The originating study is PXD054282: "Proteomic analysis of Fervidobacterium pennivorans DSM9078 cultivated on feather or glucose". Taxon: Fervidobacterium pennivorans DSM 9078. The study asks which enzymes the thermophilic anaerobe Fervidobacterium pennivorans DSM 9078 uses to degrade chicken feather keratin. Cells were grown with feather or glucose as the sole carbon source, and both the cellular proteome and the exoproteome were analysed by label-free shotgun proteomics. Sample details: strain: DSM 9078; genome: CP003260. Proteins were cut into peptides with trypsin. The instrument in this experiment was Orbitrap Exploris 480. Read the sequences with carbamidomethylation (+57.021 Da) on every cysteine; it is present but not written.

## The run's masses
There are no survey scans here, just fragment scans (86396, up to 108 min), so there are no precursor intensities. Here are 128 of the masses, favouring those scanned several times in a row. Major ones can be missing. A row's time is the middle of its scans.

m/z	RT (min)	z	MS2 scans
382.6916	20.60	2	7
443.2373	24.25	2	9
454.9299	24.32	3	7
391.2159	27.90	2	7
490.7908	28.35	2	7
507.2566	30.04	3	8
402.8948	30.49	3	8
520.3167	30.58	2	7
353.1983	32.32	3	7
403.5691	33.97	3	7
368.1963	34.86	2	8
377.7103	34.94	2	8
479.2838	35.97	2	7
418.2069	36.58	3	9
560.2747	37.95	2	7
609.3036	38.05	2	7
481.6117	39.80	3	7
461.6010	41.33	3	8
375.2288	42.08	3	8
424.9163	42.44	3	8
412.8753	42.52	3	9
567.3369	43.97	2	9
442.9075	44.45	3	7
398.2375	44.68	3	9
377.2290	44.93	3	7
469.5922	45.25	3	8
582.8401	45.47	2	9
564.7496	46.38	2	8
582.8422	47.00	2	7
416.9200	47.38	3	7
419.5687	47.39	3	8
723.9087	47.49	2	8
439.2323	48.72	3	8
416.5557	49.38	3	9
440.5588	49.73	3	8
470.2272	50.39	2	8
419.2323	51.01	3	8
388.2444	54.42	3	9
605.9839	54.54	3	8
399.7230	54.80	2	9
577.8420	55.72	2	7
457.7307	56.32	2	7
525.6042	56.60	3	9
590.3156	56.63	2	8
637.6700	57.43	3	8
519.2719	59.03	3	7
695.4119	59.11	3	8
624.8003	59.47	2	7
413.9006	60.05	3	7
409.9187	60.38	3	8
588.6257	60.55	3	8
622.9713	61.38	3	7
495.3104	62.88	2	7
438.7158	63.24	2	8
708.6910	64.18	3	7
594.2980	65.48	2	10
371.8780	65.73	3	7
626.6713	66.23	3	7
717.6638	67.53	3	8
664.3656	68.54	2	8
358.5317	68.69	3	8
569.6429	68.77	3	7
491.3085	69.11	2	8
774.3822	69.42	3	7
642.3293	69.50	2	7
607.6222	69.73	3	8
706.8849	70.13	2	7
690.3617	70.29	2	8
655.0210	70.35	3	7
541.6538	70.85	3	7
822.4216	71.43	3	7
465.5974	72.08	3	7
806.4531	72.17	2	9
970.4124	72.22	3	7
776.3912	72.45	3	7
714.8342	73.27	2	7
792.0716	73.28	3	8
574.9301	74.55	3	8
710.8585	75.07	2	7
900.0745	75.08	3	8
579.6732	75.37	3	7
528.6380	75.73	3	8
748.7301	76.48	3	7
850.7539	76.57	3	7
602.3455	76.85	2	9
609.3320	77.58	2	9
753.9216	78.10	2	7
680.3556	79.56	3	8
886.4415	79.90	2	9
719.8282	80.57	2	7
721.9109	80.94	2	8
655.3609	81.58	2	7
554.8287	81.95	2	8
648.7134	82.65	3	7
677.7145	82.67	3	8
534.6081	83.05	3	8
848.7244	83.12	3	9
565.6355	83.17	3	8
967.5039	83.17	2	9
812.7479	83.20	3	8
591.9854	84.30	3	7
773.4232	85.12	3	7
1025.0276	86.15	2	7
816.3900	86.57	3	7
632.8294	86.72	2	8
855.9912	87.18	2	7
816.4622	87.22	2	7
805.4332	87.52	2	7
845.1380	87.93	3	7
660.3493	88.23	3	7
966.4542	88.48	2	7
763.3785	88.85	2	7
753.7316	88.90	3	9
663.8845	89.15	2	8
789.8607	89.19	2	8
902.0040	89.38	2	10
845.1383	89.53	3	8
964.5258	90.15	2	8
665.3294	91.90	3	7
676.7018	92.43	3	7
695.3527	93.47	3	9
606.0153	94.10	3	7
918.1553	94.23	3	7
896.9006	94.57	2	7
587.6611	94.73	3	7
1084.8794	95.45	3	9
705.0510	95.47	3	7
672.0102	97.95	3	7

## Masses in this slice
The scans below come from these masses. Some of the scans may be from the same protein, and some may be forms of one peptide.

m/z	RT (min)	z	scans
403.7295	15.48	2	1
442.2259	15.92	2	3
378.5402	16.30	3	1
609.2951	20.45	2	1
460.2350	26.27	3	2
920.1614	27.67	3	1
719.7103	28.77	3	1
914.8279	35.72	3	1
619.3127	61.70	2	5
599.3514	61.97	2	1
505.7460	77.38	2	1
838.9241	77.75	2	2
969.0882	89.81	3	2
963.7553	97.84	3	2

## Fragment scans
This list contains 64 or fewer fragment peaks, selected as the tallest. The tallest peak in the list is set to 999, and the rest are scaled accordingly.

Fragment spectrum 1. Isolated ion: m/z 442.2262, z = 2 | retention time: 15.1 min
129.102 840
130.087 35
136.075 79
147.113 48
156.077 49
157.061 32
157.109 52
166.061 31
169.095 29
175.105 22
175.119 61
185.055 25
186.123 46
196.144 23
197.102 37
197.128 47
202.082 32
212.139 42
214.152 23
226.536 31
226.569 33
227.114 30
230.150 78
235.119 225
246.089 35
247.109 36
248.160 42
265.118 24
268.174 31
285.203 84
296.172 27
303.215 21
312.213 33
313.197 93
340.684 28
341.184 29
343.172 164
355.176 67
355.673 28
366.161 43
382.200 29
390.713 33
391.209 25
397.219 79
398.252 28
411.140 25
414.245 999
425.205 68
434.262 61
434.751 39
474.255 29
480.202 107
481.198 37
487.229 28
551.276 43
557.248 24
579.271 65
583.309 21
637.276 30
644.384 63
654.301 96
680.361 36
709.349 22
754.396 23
Fragment annotation: no ion series assigned
Proposed sequence: no peptide assigned

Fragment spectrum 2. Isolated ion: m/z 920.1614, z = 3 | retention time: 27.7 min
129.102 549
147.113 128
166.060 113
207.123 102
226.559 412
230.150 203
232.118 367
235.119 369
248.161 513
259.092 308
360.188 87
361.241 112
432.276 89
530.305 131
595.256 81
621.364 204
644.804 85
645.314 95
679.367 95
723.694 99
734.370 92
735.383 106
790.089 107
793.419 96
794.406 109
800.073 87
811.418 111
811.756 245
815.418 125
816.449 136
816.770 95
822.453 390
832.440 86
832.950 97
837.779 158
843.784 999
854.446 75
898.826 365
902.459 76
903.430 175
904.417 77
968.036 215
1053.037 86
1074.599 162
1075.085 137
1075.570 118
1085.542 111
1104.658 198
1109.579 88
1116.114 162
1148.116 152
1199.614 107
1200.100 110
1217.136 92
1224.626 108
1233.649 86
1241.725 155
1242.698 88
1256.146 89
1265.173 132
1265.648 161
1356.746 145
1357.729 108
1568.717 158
Fragment annotation: y1-H2O+ (129.102), y1+ (147.113), b2+ (230.150), y2+ (248.161), y3+ (361.241), y4+ (432.276), y12++ (621.364), b12++ (645.314), y24+++ (843.784), prec-CH4SO+++ (898.826), y19++ (968.036), y21++ (1074.599), y11+ (1104.658), y22-CH4SO++ (1116.114), y22++ (1148.116), b23++ (1199.614), y12+ (1241.725), b24++ (1256.146), y24++ (1265.173), y13+ (1356.746)
Proposed sequence: TKPHM(+15.99)NVGTIGHIDHGKTTLTAAITK
P(correct): 90%
Other contenders: none
Protein: Elongation factor Tu (tuf, H9UD99)

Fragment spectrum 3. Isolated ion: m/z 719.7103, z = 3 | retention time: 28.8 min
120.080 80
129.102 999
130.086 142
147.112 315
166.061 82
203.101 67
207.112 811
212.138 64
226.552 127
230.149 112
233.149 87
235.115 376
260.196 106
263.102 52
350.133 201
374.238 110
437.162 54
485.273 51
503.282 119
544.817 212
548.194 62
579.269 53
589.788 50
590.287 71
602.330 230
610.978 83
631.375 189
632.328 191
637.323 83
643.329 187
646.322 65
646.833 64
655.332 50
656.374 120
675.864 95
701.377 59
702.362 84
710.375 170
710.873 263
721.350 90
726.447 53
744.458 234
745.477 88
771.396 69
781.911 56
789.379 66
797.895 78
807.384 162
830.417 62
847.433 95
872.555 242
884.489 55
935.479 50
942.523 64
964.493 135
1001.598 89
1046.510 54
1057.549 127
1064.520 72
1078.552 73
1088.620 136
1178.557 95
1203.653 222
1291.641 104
Against scan 2, this peptide measures about 601.35 Da lighter. Recurring here: scan 2's b2+. Shifted by that mass, divided by the ion's charge: scan 2's y22++ to 847.433 (y16++ here), y24++ to 964.493 (y18++ here), y24+++ to 643.329 (y18+++ here).
Fragment annotation: b2-H2O+ (212.138), b2+ (230.149), y2+ (233.149), y17+++ (610.978), b12++ (637.323), y18+++ (643.329), y6+ (656.374), y7+ (771.396), y15++ (781.911), y16++ (847.433), y8+ (884.489), y18++ (964.493), y10+ (1078.552)
Proposed sequence: TKPHMNVGTIGHIDHGKTTL
P(correct): 90%
Other contenders: none
Protein: Elongation factor Tu (tuf, H9UD99)

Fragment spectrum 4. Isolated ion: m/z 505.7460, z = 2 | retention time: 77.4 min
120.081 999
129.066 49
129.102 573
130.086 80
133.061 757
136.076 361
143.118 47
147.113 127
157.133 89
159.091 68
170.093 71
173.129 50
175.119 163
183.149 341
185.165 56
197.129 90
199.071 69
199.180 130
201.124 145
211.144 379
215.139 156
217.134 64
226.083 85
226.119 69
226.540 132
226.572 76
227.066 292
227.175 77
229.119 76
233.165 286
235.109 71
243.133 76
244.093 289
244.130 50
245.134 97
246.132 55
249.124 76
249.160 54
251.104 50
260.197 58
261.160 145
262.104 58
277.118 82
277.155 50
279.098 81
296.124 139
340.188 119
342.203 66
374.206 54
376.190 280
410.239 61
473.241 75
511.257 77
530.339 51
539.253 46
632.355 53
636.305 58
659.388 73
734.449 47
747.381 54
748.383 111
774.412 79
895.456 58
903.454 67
Fragment annotation: Imm-F (120.081), y1+ (133.061), Imm-Y (136.076), a2+ (233.165), y2-H2O+ (244.093), b2+ (261.160), y2+ (262.104), int PIE (340.188), int YPI (374.206), b3+ (376.190), a4+ (511.257), b4+ (539.253), b5+ (636.305)
Proposed sequence: FLDYPIEN
P(correct): 99%
Other contenders: none
Protein: Cell division protein FtsZ (ftsZ, H9UAH5)

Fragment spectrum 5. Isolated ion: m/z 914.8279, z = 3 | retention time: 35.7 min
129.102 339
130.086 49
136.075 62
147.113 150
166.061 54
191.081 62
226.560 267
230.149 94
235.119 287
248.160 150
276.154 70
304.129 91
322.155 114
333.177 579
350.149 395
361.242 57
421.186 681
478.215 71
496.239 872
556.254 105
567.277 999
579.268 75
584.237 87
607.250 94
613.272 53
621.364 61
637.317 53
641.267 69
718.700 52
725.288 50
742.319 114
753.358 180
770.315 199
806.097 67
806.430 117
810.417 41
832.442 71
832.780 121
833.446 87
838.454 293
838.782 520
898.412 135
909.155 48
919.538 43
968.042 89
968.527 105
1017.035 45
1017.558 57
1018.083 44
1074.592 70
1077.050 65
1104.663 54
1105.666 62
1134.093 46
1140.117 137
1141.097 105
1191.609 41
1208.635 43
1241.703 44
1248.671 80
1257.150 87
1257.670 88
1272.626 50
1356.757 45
Against scan 2, this peptide measures about 16.00 Da lighter. The peaks in common include scan 2's y2+, y3+, y11+, y12+, y12++, y13+, y19++ and y21++. Shifted by that mass, divided by the ion's charge: that scan's b12++ to 637.317, b23++ to 1191.609, y22++ to 1140.117, y24++ to 1257.150.
Fragment annotation: y1-H2O+ (129.102), y1-NH3+ (130.086), y1+ (147.113), b2+ (230.149), y2+ (248.160), y3+ (361.242), y12++ (621.364), b12++ (637.317), y23+++ (806.097), y23+++ isotope (806.430), prec-NH3+++ (909.155), y9+ (919.538), y19++ (968.042), y20++ (1017.558), y21++ (1074.592), y11+ (1104.663), y11+ isotope (1105.666), y22++ (1140.117), b23++ (1191.609), y23++ (1208.635), y12+ (1241.703), y24-NH3++ (1248.671), y24++ (1257.150), y13+ (1356.757)
Proposed sequence: TKPHMNVGTIGHIDHGKTTLTAAITK
P(correct): 99%
Other contenders: none
Protein: Elongation factor Tu (tuf, H9UD99)

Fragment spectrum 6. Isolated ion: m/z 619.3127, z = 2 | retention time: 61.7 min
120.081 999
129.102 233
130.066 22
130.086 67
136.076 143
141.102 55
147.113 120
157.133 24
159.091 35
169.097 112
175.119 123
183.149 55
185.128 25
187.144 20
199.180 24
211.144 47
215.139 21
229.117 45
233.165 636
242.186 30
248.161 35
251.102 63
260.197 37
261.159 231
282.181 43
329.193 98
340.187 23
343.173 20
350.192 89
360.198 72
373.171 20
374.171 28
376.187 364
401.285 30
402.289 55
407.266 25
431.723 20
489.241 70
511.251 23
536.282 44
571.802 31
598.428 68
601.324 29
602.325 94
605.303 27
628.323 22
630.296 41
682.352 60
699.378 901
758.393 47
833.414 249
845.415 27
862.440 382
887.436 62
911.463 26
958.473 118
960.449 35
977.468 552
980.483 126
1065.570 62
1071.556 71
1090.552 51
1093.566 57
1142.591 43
Compared with scan 4, the neutral mass is about 227.13 Da heavier. The peaks in common include that scan's b2+ and b3+. Moved by the same mass: scan 4's y1+ to 360.198 (y3+ here), y2+ to 489.241 (y4+ here).
Fragment annotation: Imm-F (120.081), Imm-Y (136.076), y1+ (175.119), int PI-CO (183.149), int PI (211.144), int LD (229.117), a2+ (233.165), b2+ (261.159), int PIE (340.187), y3-NH3+ (343.173), y6++ (350.192), y3+ (360.198), b3+ (376.187), y7++ (431.723), y4+ (489.241), y5+ (602.325), y6-NH3+ (682.352), y6+ (699.378), y7-NH3+ (845.415), y7+ (862.440), y8-NH3+ (960.449), y8+ (977.468), y9+ (1090.552)
Proposed sequence: FLDYPIENAR
P(correct): 99%
Other contenders: none
Protein: Cell division protein FtsZ (ftsZ, H9UAH5)

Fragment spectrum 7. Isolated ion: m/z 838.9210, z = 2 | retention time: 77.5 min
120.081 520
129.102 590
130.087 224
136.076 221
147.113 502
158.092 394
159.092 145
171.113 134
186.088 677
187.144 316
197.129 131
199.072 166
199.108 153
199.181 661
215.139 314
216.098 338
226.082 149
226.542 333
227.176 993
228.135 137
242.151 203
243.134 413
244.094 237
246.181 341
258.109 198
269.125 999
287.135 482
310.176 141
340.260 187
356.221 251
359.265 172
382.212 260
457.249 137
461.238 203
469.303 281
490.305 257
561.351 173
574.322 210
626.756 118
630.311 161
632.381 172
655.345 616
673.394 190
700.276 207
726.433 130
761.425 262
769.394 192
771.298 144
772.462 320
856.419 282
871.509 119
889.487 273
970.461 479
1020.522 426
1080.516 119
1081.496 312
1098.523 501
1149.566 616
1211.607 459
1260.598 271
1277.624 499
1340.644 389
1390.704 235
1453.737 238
Fragment annotation: y1-H2O+ (129.102), y1-NH3+ (130.087), y1+ (147.113), a2+ (158.092), b2+ (186.088), y2+ (246.181), b3-H2O+ (269.125), b3+ (287.135), y3+ (359.265), b4-H2O+ (382.212), y4+ (490.305), y11-H2O++ (630.311), y6+ (632.381), y7+ (761.425), y8+ (889.487), y9+ (1020.522), y10+ (1149.566), y11-NH3+ (1260.598), y11+ (1277.624), y12+ (1390.704)
Proposed sequence: NATLQEMQEAAMIVK
P(correct): 99%
Other contenders: none
Protein: Cell division protein FtsZ (ftsZ, H9UAH5)

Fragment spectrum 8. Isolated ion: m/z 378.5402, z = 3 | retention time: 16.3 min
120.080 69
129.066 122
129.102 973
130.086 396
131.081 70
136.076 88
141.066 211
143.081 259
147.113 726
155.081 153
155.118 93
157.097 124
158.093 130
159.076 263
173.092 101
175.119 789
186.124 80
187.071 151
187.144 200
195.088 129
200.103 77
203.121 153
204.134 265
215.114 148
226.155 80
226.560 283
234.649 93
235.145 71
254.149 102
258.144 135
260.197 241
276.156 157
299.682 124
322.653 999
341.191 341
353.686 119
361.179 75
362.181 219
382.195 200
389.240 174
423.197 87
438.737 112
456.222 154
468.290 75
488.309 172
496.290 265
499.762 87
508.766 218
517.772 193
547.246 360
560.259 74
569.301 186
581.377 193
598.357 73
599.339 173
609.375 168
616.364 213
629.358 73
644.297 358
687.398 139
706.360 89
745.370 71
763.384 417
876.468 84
Fragment annotation: a2+ (129.102), y1-NH3+ (130.086), y1+ (147.113), b2+ (157.097), y2-H2O+ (186.124), y2+ (204.134), b3+ (258.144), y3+ (341.191), y6++ (353.686), y7++ (382.195), int GHID (423.197), y8++ (438.737), y4+ (456.222), y10-H2O++ (508.766), y10++ (517.772), y5+ (569.301), y6+ (706.360), y7-H2O+ (745.370), y7+ (763.384), y8+ (876.468)
Proposed sequence: VGTIGHIDHGK
P(correct): 99%
Other contenders: none
Protein: Elongation factor Tu (tuf, H9UD99)

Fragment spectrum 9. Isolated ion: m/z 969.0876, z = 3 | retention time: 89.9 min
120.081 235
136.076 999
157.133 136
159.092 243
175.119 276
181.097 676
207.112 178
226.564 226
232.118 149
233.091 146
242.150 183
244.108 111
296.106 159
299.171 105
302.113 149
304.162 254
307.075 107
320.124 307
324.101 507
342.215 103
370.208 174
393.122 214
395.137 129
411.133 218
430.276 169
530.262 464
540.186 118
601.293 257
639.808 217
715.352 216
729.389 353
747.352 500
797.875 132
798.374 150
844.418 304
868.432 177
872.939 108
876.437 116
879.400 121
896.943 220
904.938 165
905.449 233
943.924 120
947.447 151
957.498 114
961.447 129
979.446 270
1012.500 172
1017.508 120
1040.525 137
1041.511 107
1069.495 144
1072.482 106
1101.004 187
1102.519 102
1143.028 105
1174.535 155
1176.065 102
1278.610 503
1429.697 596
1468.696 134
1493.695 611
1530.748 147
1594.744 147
Fragment annotation: Imm-F (120.081), Imm-Y (136.076), Imm-W (159.092), y1+ (175.119), int GW (244.108), a2+ (296.106), y2+ (304.162), b2+ (324.101), b3-H2O+ (393.122), int CSF (395.137), b3+ (411.133), y4+ (530.262), b4-H2O+ (540.186), y5+ (601.293), y12-CH4SO++ (715.352), y6+ (729.389), y12++ (747.352), y13++ (797.875), y13++ isotope (798.374), y7+ (844.418), y14++ (879.400), y15++ (943.924), y16-CH4SO++ (947.447), y8+ (957.498), y16++ (979.446), y17++ (1072.482), y18++ (1101.004), y19++ (1174.535), y12-CH4SO+ (1429.697), y12+ (1493.695), y13-CH4SO+ (1530.748), y13+ (1594.744)
Proposed sequence: YCSFFGWAEYTPYEM(+15.99)IDKAPEER
P(correct): 99%
Other contenders: none
Protein: Elongation factor Tu (tuf, H9UD99)
Likely co-fragmented peptide: AIGAGLAM(+15.99)GIGAIGPGIGEGNVGAHAMDAIAR, charge 3, m/z 968.83; its peaks: b3+ (242.150), b5+ (370.208), y4+ (430.276), y10+ (1012.500), y15+ (1468.696)

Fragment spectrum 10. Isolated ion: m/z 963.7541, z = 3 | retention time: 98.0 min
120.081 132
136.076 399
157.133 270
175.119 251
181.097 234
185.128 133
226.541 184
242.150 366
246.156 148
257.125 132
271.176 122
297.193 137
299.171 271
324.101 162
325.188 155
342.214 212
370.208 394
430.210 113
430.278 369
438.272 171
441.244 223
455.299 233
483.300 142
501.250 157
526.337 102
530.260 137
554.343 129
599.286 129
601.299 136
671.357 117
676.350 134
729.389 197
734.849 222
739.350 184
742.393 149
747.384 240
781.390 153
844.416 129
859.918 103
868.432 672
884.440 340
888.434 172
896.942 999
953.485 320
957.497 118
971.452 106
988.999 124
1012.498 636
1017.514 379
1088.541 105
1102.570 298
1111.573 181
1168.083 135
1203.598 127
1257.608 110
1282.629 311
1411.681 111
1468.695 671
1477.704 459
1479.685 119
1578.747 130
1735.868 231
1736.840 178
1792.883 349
Relative to scan 9, the neutral mass is about 16.00 Da lighter. Shared peaks include that scan's b2+, y1+, y4+, y5+, y6+, y7+ and y8+. Shifted by that mass, divided by the ion's charge: that scan's y12+ to 1477.704, y12++ to 739.350, y13+ to 1578.747, y16++ to 971.452.
Fragment annotation: Imm-F (120.081), Imm-Y (136.076), y1+ (175.119), b2+ (324.101), y4+ (530.260), y5+ (601.299), y6+ (729.389), y12++ (739.350), y7+ (844.416), y8+ (957.497), y16++ (971.452), y9+ (1088.541), y12+ (1477.704), y13+ (1578.747)
Proposed sequence: YCSFFGWAEYTPYEMIDKAPEER
P(correct): 99%
Other contenders: none
Protein: Elongation factor Tu (tuf, H9UD99)
Likely co-fragmented peptide: AIGAGLAMGIGAIGPGIGEGNVGAHAMDAIAR, charge 3, m/z 963.50; its peaks: b2+ (185.128), b3+ (242.150), y2+ (246.156), b5+ (370.208), y4+ (430.278), y6+ (676.350), b9+ (742.393), y7+ (747.384), y8+ (884.440), y10+ (1012.498), y11+ (1111.573), y13+ (1282.629), y14+ (1411.681), y15+ (1468.695), y19+ (1792.883)

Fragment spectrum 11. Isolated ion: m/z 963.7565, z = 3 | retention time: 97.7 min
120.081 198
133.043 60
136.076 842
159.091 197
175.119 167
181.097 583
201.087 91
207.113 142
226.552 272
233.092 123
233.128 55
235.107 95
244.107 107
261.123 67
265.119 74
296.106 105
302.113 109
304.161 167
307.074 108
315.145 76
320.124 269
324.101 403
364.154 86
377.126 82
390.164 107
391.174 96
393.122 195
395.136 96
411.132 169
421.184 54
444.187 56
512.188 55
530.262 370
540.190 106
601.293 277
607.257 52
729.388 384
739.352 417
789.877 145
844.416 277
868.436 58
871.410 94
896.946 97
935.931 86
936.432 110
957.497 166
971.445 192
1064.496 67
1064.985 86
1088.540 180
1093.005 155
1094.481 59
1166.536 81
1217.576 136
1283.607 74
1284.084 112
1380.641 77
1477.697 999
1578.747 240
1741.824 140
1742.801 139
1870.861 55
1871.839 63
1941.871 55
The same precursor as scan 10 and at about the same time. Shared peaks include that scan's y6+, y7+, y8+, y9+, y12+, y12++, y13+ and y16++.
Fragment annotation: Imm-F (120.081), Imm-C(cam) (133.043), Imm-Y (136.076), Imm-W (159.091), y1+ (175.119), int AE (201.087), int SF-CO (207.113), int PY-CO (233.128), int SF (235.107), int GW (244.107), int PY (261.123), int YT (265.119), a2+ (296.106), y2+ (304.161), int GWA (315.145), b2+ (324.101), int CSF-H2O (377.126), int PYE (390.164), int FGW (391.174), b3-H2O+ (393.122), int CSF (395.136), b3+ (411.132), int GWAE (444.187), y4+ (530.262), b4-H2O+ (540.190), y5+ (601.293), y6+ (729.388), y12++ (739.352), y13++ (789.877), y7+ (844.416), y14++ (871.410), y15++ (935.931), y15++ isotope (936.432), y8+ (957.497), y16++ (971.445), y17++ (1064.496), y9+ (1088.540), y18++ (1093.005), y19++ (1166.536), y10+ (1217.576), y11+ (1380.641), y12+ (1477.697), y13+ (1578.747), y14+ (1741.824), y15+ (1870.861), y16+ (1941.871)
Proposed sequence: YCSFFGWAEYTPYEMIDKAPEER
P(correct): 99%
Other contenders: none
Protein: Elongation factor Tu (tuf, H9UD99)

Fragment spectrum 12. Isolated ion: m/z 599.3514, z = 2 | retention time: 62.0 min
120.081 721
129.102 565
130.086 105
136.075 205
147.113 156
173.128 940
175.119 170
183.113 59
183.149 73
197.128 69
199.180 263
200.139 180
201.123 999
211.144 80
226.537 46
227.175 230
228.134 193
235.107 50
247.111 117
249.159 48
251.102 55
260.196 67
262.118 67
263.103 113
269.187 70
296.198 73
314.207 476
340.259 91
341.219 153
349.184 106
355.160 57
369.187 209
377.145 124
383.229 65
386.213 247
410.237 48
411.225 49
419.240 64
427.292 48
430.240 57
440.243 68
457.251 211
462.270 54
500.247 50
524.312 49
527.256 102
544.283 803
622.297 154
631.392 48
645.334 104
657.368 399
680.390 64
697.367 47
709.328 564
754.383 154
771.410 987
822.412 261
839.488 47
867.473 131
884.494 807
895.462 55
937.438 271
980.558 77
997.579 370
Fragment annotation: a2+ (173.128), b2-H2O+ (183.113), int II-CO (199.180), int LN-CO (200.139), b2+ (201.123), int II (227.175), int LN (228.134), b3-H2O+ (296.198), b3+ (314.207), int IIL (340.259), int ILN (341.219), y3-NH3+ (369.187), y3+ (386.213), b4+ (427.292), y4+ (457.251), b5-NH3+ (524.312), y5-NH3+ (527.256), y5+ (544.283), y6+ (657.368), y7-NH3+ (754.383), y7+ (771.410), y8-NH3+ (867.473), y8+ (884.494), y9-NH3+ (980.558), y9+ (997.579)
Proposed sequence: SIILNISAPRN
P(correct): 99%
Other contenders: none
Protein: Cell division protein FtsZ (ftsZ, H9UAH5)

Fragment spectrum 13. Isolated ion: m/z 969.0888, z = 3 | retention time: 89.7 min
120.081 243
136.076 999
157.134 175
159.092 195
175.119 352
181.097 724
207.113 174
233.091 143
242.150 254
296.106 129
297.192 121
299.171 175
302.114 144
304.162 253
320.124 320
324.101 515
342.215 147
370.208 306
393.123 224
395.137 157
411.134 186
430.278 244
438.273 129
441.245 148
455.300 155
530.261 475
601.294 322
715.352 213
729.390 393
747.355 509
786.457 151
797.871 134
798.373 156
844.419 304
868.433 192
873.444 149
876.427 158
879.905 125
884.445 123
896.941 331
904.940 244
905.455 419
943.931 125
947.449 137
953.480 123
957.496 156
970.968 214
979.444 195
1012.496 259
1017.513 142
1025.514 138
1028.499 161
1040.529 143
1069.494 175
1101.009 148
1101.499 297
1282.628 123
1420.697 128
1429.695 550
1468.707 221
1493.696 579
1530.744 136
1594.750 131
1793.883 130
Same precursor as scan 9 and at about the same time. Shared peaks include scan 9's y8+, y12+, y12++, y13+, y13++, y15++, y16++ and y18++.
Fragment annotation: Imm-F (120.081), Imm-Y (136.076), Imm-W (159.092), y1+ (175.119), a2+ (296.106), int KAP (297.192), y2+ (304.162), b2+ (324.101), b3-H2O+ (393.123), int CSF (395.137), b3+ (411.134), y4+ (530.261), y5+ (601.294), y12-CH4SO++ (715.352), y6+ (729.390), y12++ (747.355), y13++ (797.871), y13++ isotope (798.373), y7+ (844.419), y15++ (943.931), y16-CH4SO++ (947.449), y8+ (957.496), y16++ (979.444), y18++ (1101.009), y12-CH4SO+ (1429.695), y12+ (1493.696), y13-CH4SO+ (1530.744), y13+ (1594.750)
Proposed sequence: YCSFFGWAEYTPYEM(+15.99)IDKAPEER
P(correct): 99%
Other contenders: none
Protein: Elongation factor Tu (tuf, H9UD99)
Likely co-fragmented peptide: AIGAGLAM(+15.99)GIGAIGPGIGEGNVGAHAMDAIAR, charge 3, m/z 968.83; its peaks: b3+ (242.150), b5+ (370.208), y4+ (430.278), y8+ (884.445), y10+ (1012.496), y13+ (1282.628), y15+ (1468.707)

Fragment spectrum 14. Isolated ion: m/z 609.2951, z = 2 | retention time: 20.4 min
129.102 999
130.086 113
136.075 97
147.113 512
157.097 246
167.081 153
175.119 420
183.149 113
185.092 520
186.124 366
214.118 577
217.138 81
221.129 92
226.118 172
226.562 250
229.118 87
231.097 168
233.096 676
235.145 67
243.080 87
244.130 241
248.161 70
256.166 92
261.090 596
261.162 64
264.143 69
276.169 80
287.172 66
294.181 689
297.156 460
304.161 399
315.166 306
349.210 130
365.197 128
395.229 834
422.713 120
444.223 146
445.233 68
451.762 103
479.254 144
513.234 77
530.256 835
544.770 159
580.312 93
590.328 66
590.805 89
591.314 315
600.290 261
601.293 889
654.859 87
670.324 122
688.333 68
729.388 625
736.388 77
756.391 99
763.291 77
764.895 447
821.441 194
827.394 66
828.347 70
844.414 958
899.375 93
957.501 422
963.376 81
Compared with scan 10, this peptide measures about 1671.66 Da lighter. Shared peaks include that scan's y1+, y4+, y5+, y6+, y7+ and y8+.
Fragment annotation: y1+ (175.119), int ID (229.118), a2+ (233.096), b2-H2O+ (243.080), int DK (244.130), b2+ (261.090), y2+ (304.161), int DKA (315.166), y6++ (365.197), y7++ (422.713), y8++ (479.254), y4-NH3+ (513.234), y4+ (530.256), y9++ (544.770), prec-H2O++ (600.290), y5+ (601.293), b6-H2O+ (670.324), b6+ (688.333), y6+ (729.388), y7-NH3+ (827.394), y7+ (844.414), y8+ (957.501)
Proposed sequence: EMIDKAPEER
P(correct): 99%
Other contenders: none
Protein: Elongation factor Tu (tuf, H9UD99)

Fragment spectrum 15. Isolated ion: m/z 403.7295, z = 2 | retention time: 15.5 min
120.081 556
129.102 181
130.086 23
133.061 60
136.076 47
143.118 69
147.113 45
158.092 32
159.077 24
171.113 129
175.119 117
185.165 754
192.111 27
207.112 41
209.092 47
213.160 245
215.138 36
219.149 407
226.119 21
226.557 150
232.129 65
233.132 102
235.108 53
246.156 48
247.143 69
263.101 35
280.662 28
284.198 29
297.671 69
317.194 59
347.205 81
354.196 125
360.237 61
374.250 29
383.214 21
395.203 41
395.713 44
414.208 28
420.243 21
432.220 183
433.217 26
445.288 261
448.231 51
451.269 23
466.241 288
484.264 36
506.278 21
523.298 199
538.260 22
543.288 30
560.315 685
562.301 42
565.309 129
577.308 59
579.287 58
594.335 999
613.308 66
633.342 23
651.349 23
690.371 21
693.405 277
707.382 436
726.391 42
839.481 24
Fragment annotation: Imm-F (120.081), y1-H2O+ (129.102), y1-NH3+ (130.086), y1+ (147.113), a2+ (219.149), b2+ (247.143), y5++ (280.662), y6++ (354.196), y3+ (374.250), int DAAR (414.208), y4+ (445.288), y5-NH3+ (543.288), y5+ (560.315), y6+ (707.382)
Proposed sequence: VFDAARK
P(correct): 99%
Other contenders: none
Protein: Cell division protein FtsZ (ftsZ, H9UAH5)
Likely co-fragmented peptide: NKEIIETHAR, charge 3, m/z 404.22; its peaks: y1+ (175.119), y2+ (246.156), y3+ (383.214), y4+ (484.264), y5+ (613.308), y6+ (726.391)

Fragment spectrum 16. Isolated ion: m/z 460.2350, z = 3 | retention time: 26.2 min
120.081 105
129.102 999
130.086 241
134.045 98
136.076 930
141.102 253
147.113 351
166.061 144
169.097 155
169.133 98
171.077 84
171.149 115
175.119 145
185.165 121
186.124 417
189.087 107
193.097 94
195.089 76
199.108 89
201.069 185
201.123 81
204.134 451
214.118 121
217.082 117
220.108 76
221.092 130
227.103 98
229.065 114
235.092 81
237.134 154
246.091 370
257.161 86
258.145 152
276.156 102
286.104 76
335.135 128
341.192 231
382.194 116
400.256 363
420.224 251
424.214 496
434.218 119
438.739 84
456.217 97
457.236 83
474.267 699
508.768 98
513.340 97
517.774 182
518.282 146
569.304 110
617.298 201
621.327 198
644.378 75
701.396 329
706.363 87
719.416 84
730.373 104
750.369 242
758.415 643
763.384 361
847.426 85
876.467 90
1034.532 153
Compared with scan 8, this peptide measures about 245.08 Da heavier. Recurring here: scan 8's y4+, y5+, y6+, y7+, y7++, y8+, y8++ and y10++.
Fragment annotation: y1-H2O+ (129.102), y1-NH3+ (130.086), y1+ (147.113), y2-H2O+ (186.124), y2+ (204.134), b2-NH3+ (229.065), b2+ (246.091), int VGT (258.145), y3+ (341.192), y7++ (382.194), y8++ (438.739), y4+ (456.217), y10-H2O++ (508.768), y10++ (517.774), y5+ (569.304), y6+ (706.363), y7+ (763.384), y8+ (876.467), y10+ (1034.532)
Proposed sequence: MNVGTIGHIDHGK
P(correct): 99%
Other contenders: none
Protein: Elongation factor Tu (tuf, H9UD99)

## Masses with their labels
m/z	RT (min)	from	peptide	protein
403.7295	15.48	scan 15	VFDAARK	ftsZ
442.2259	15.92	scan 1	unknown	-
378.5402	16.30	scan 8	VGTIGHIDHGK	tuf
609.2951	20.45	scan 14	EMIDKAPEER	tuf
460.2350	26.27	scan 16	MNVGTIGHIDHGK	tuf
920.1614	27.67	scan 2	TKPHM(+15.99)NVGTIGHIDHGKTTLTAAITK	tuf
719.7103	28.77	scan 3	TKPHMNVGTIGHIDHGKTTL	tuf
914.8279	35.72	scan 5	TKPHMNVGTIGHIDHGKTTLTAAITK	tuf
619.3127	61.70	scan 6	FLDYPIENAR	ftsZ
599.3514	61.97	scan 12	SIILNISAPRN	ftsZ
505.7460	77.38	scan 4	FLDYPIEN	ftsZ
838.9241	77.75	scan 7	NATLQEMQEAAMIVK	ftsZ
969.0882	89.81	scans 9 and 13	YCSFFGWAEYTPYEM(+15.99)IDKAPEER	tuf
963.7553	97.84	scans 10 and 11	YCSFFGWAEYTPYEMIDKAPEER	tuf

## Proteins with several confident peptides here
- Scans 2, 3, 5, 8, 9, 10, 11, 13, 14 and 16: 6 peptides of Elongation factor Tu (tuf, H9UD99). These scans cover residues 9-57 of its 399 residues.
- Scans 4, 6, 7, 12 and 15: 5 peptides of Cell division protein FtsZ (ftsZ, H9UAH5). These scans cover residues 246-252 and 258-292 of its 353 residues.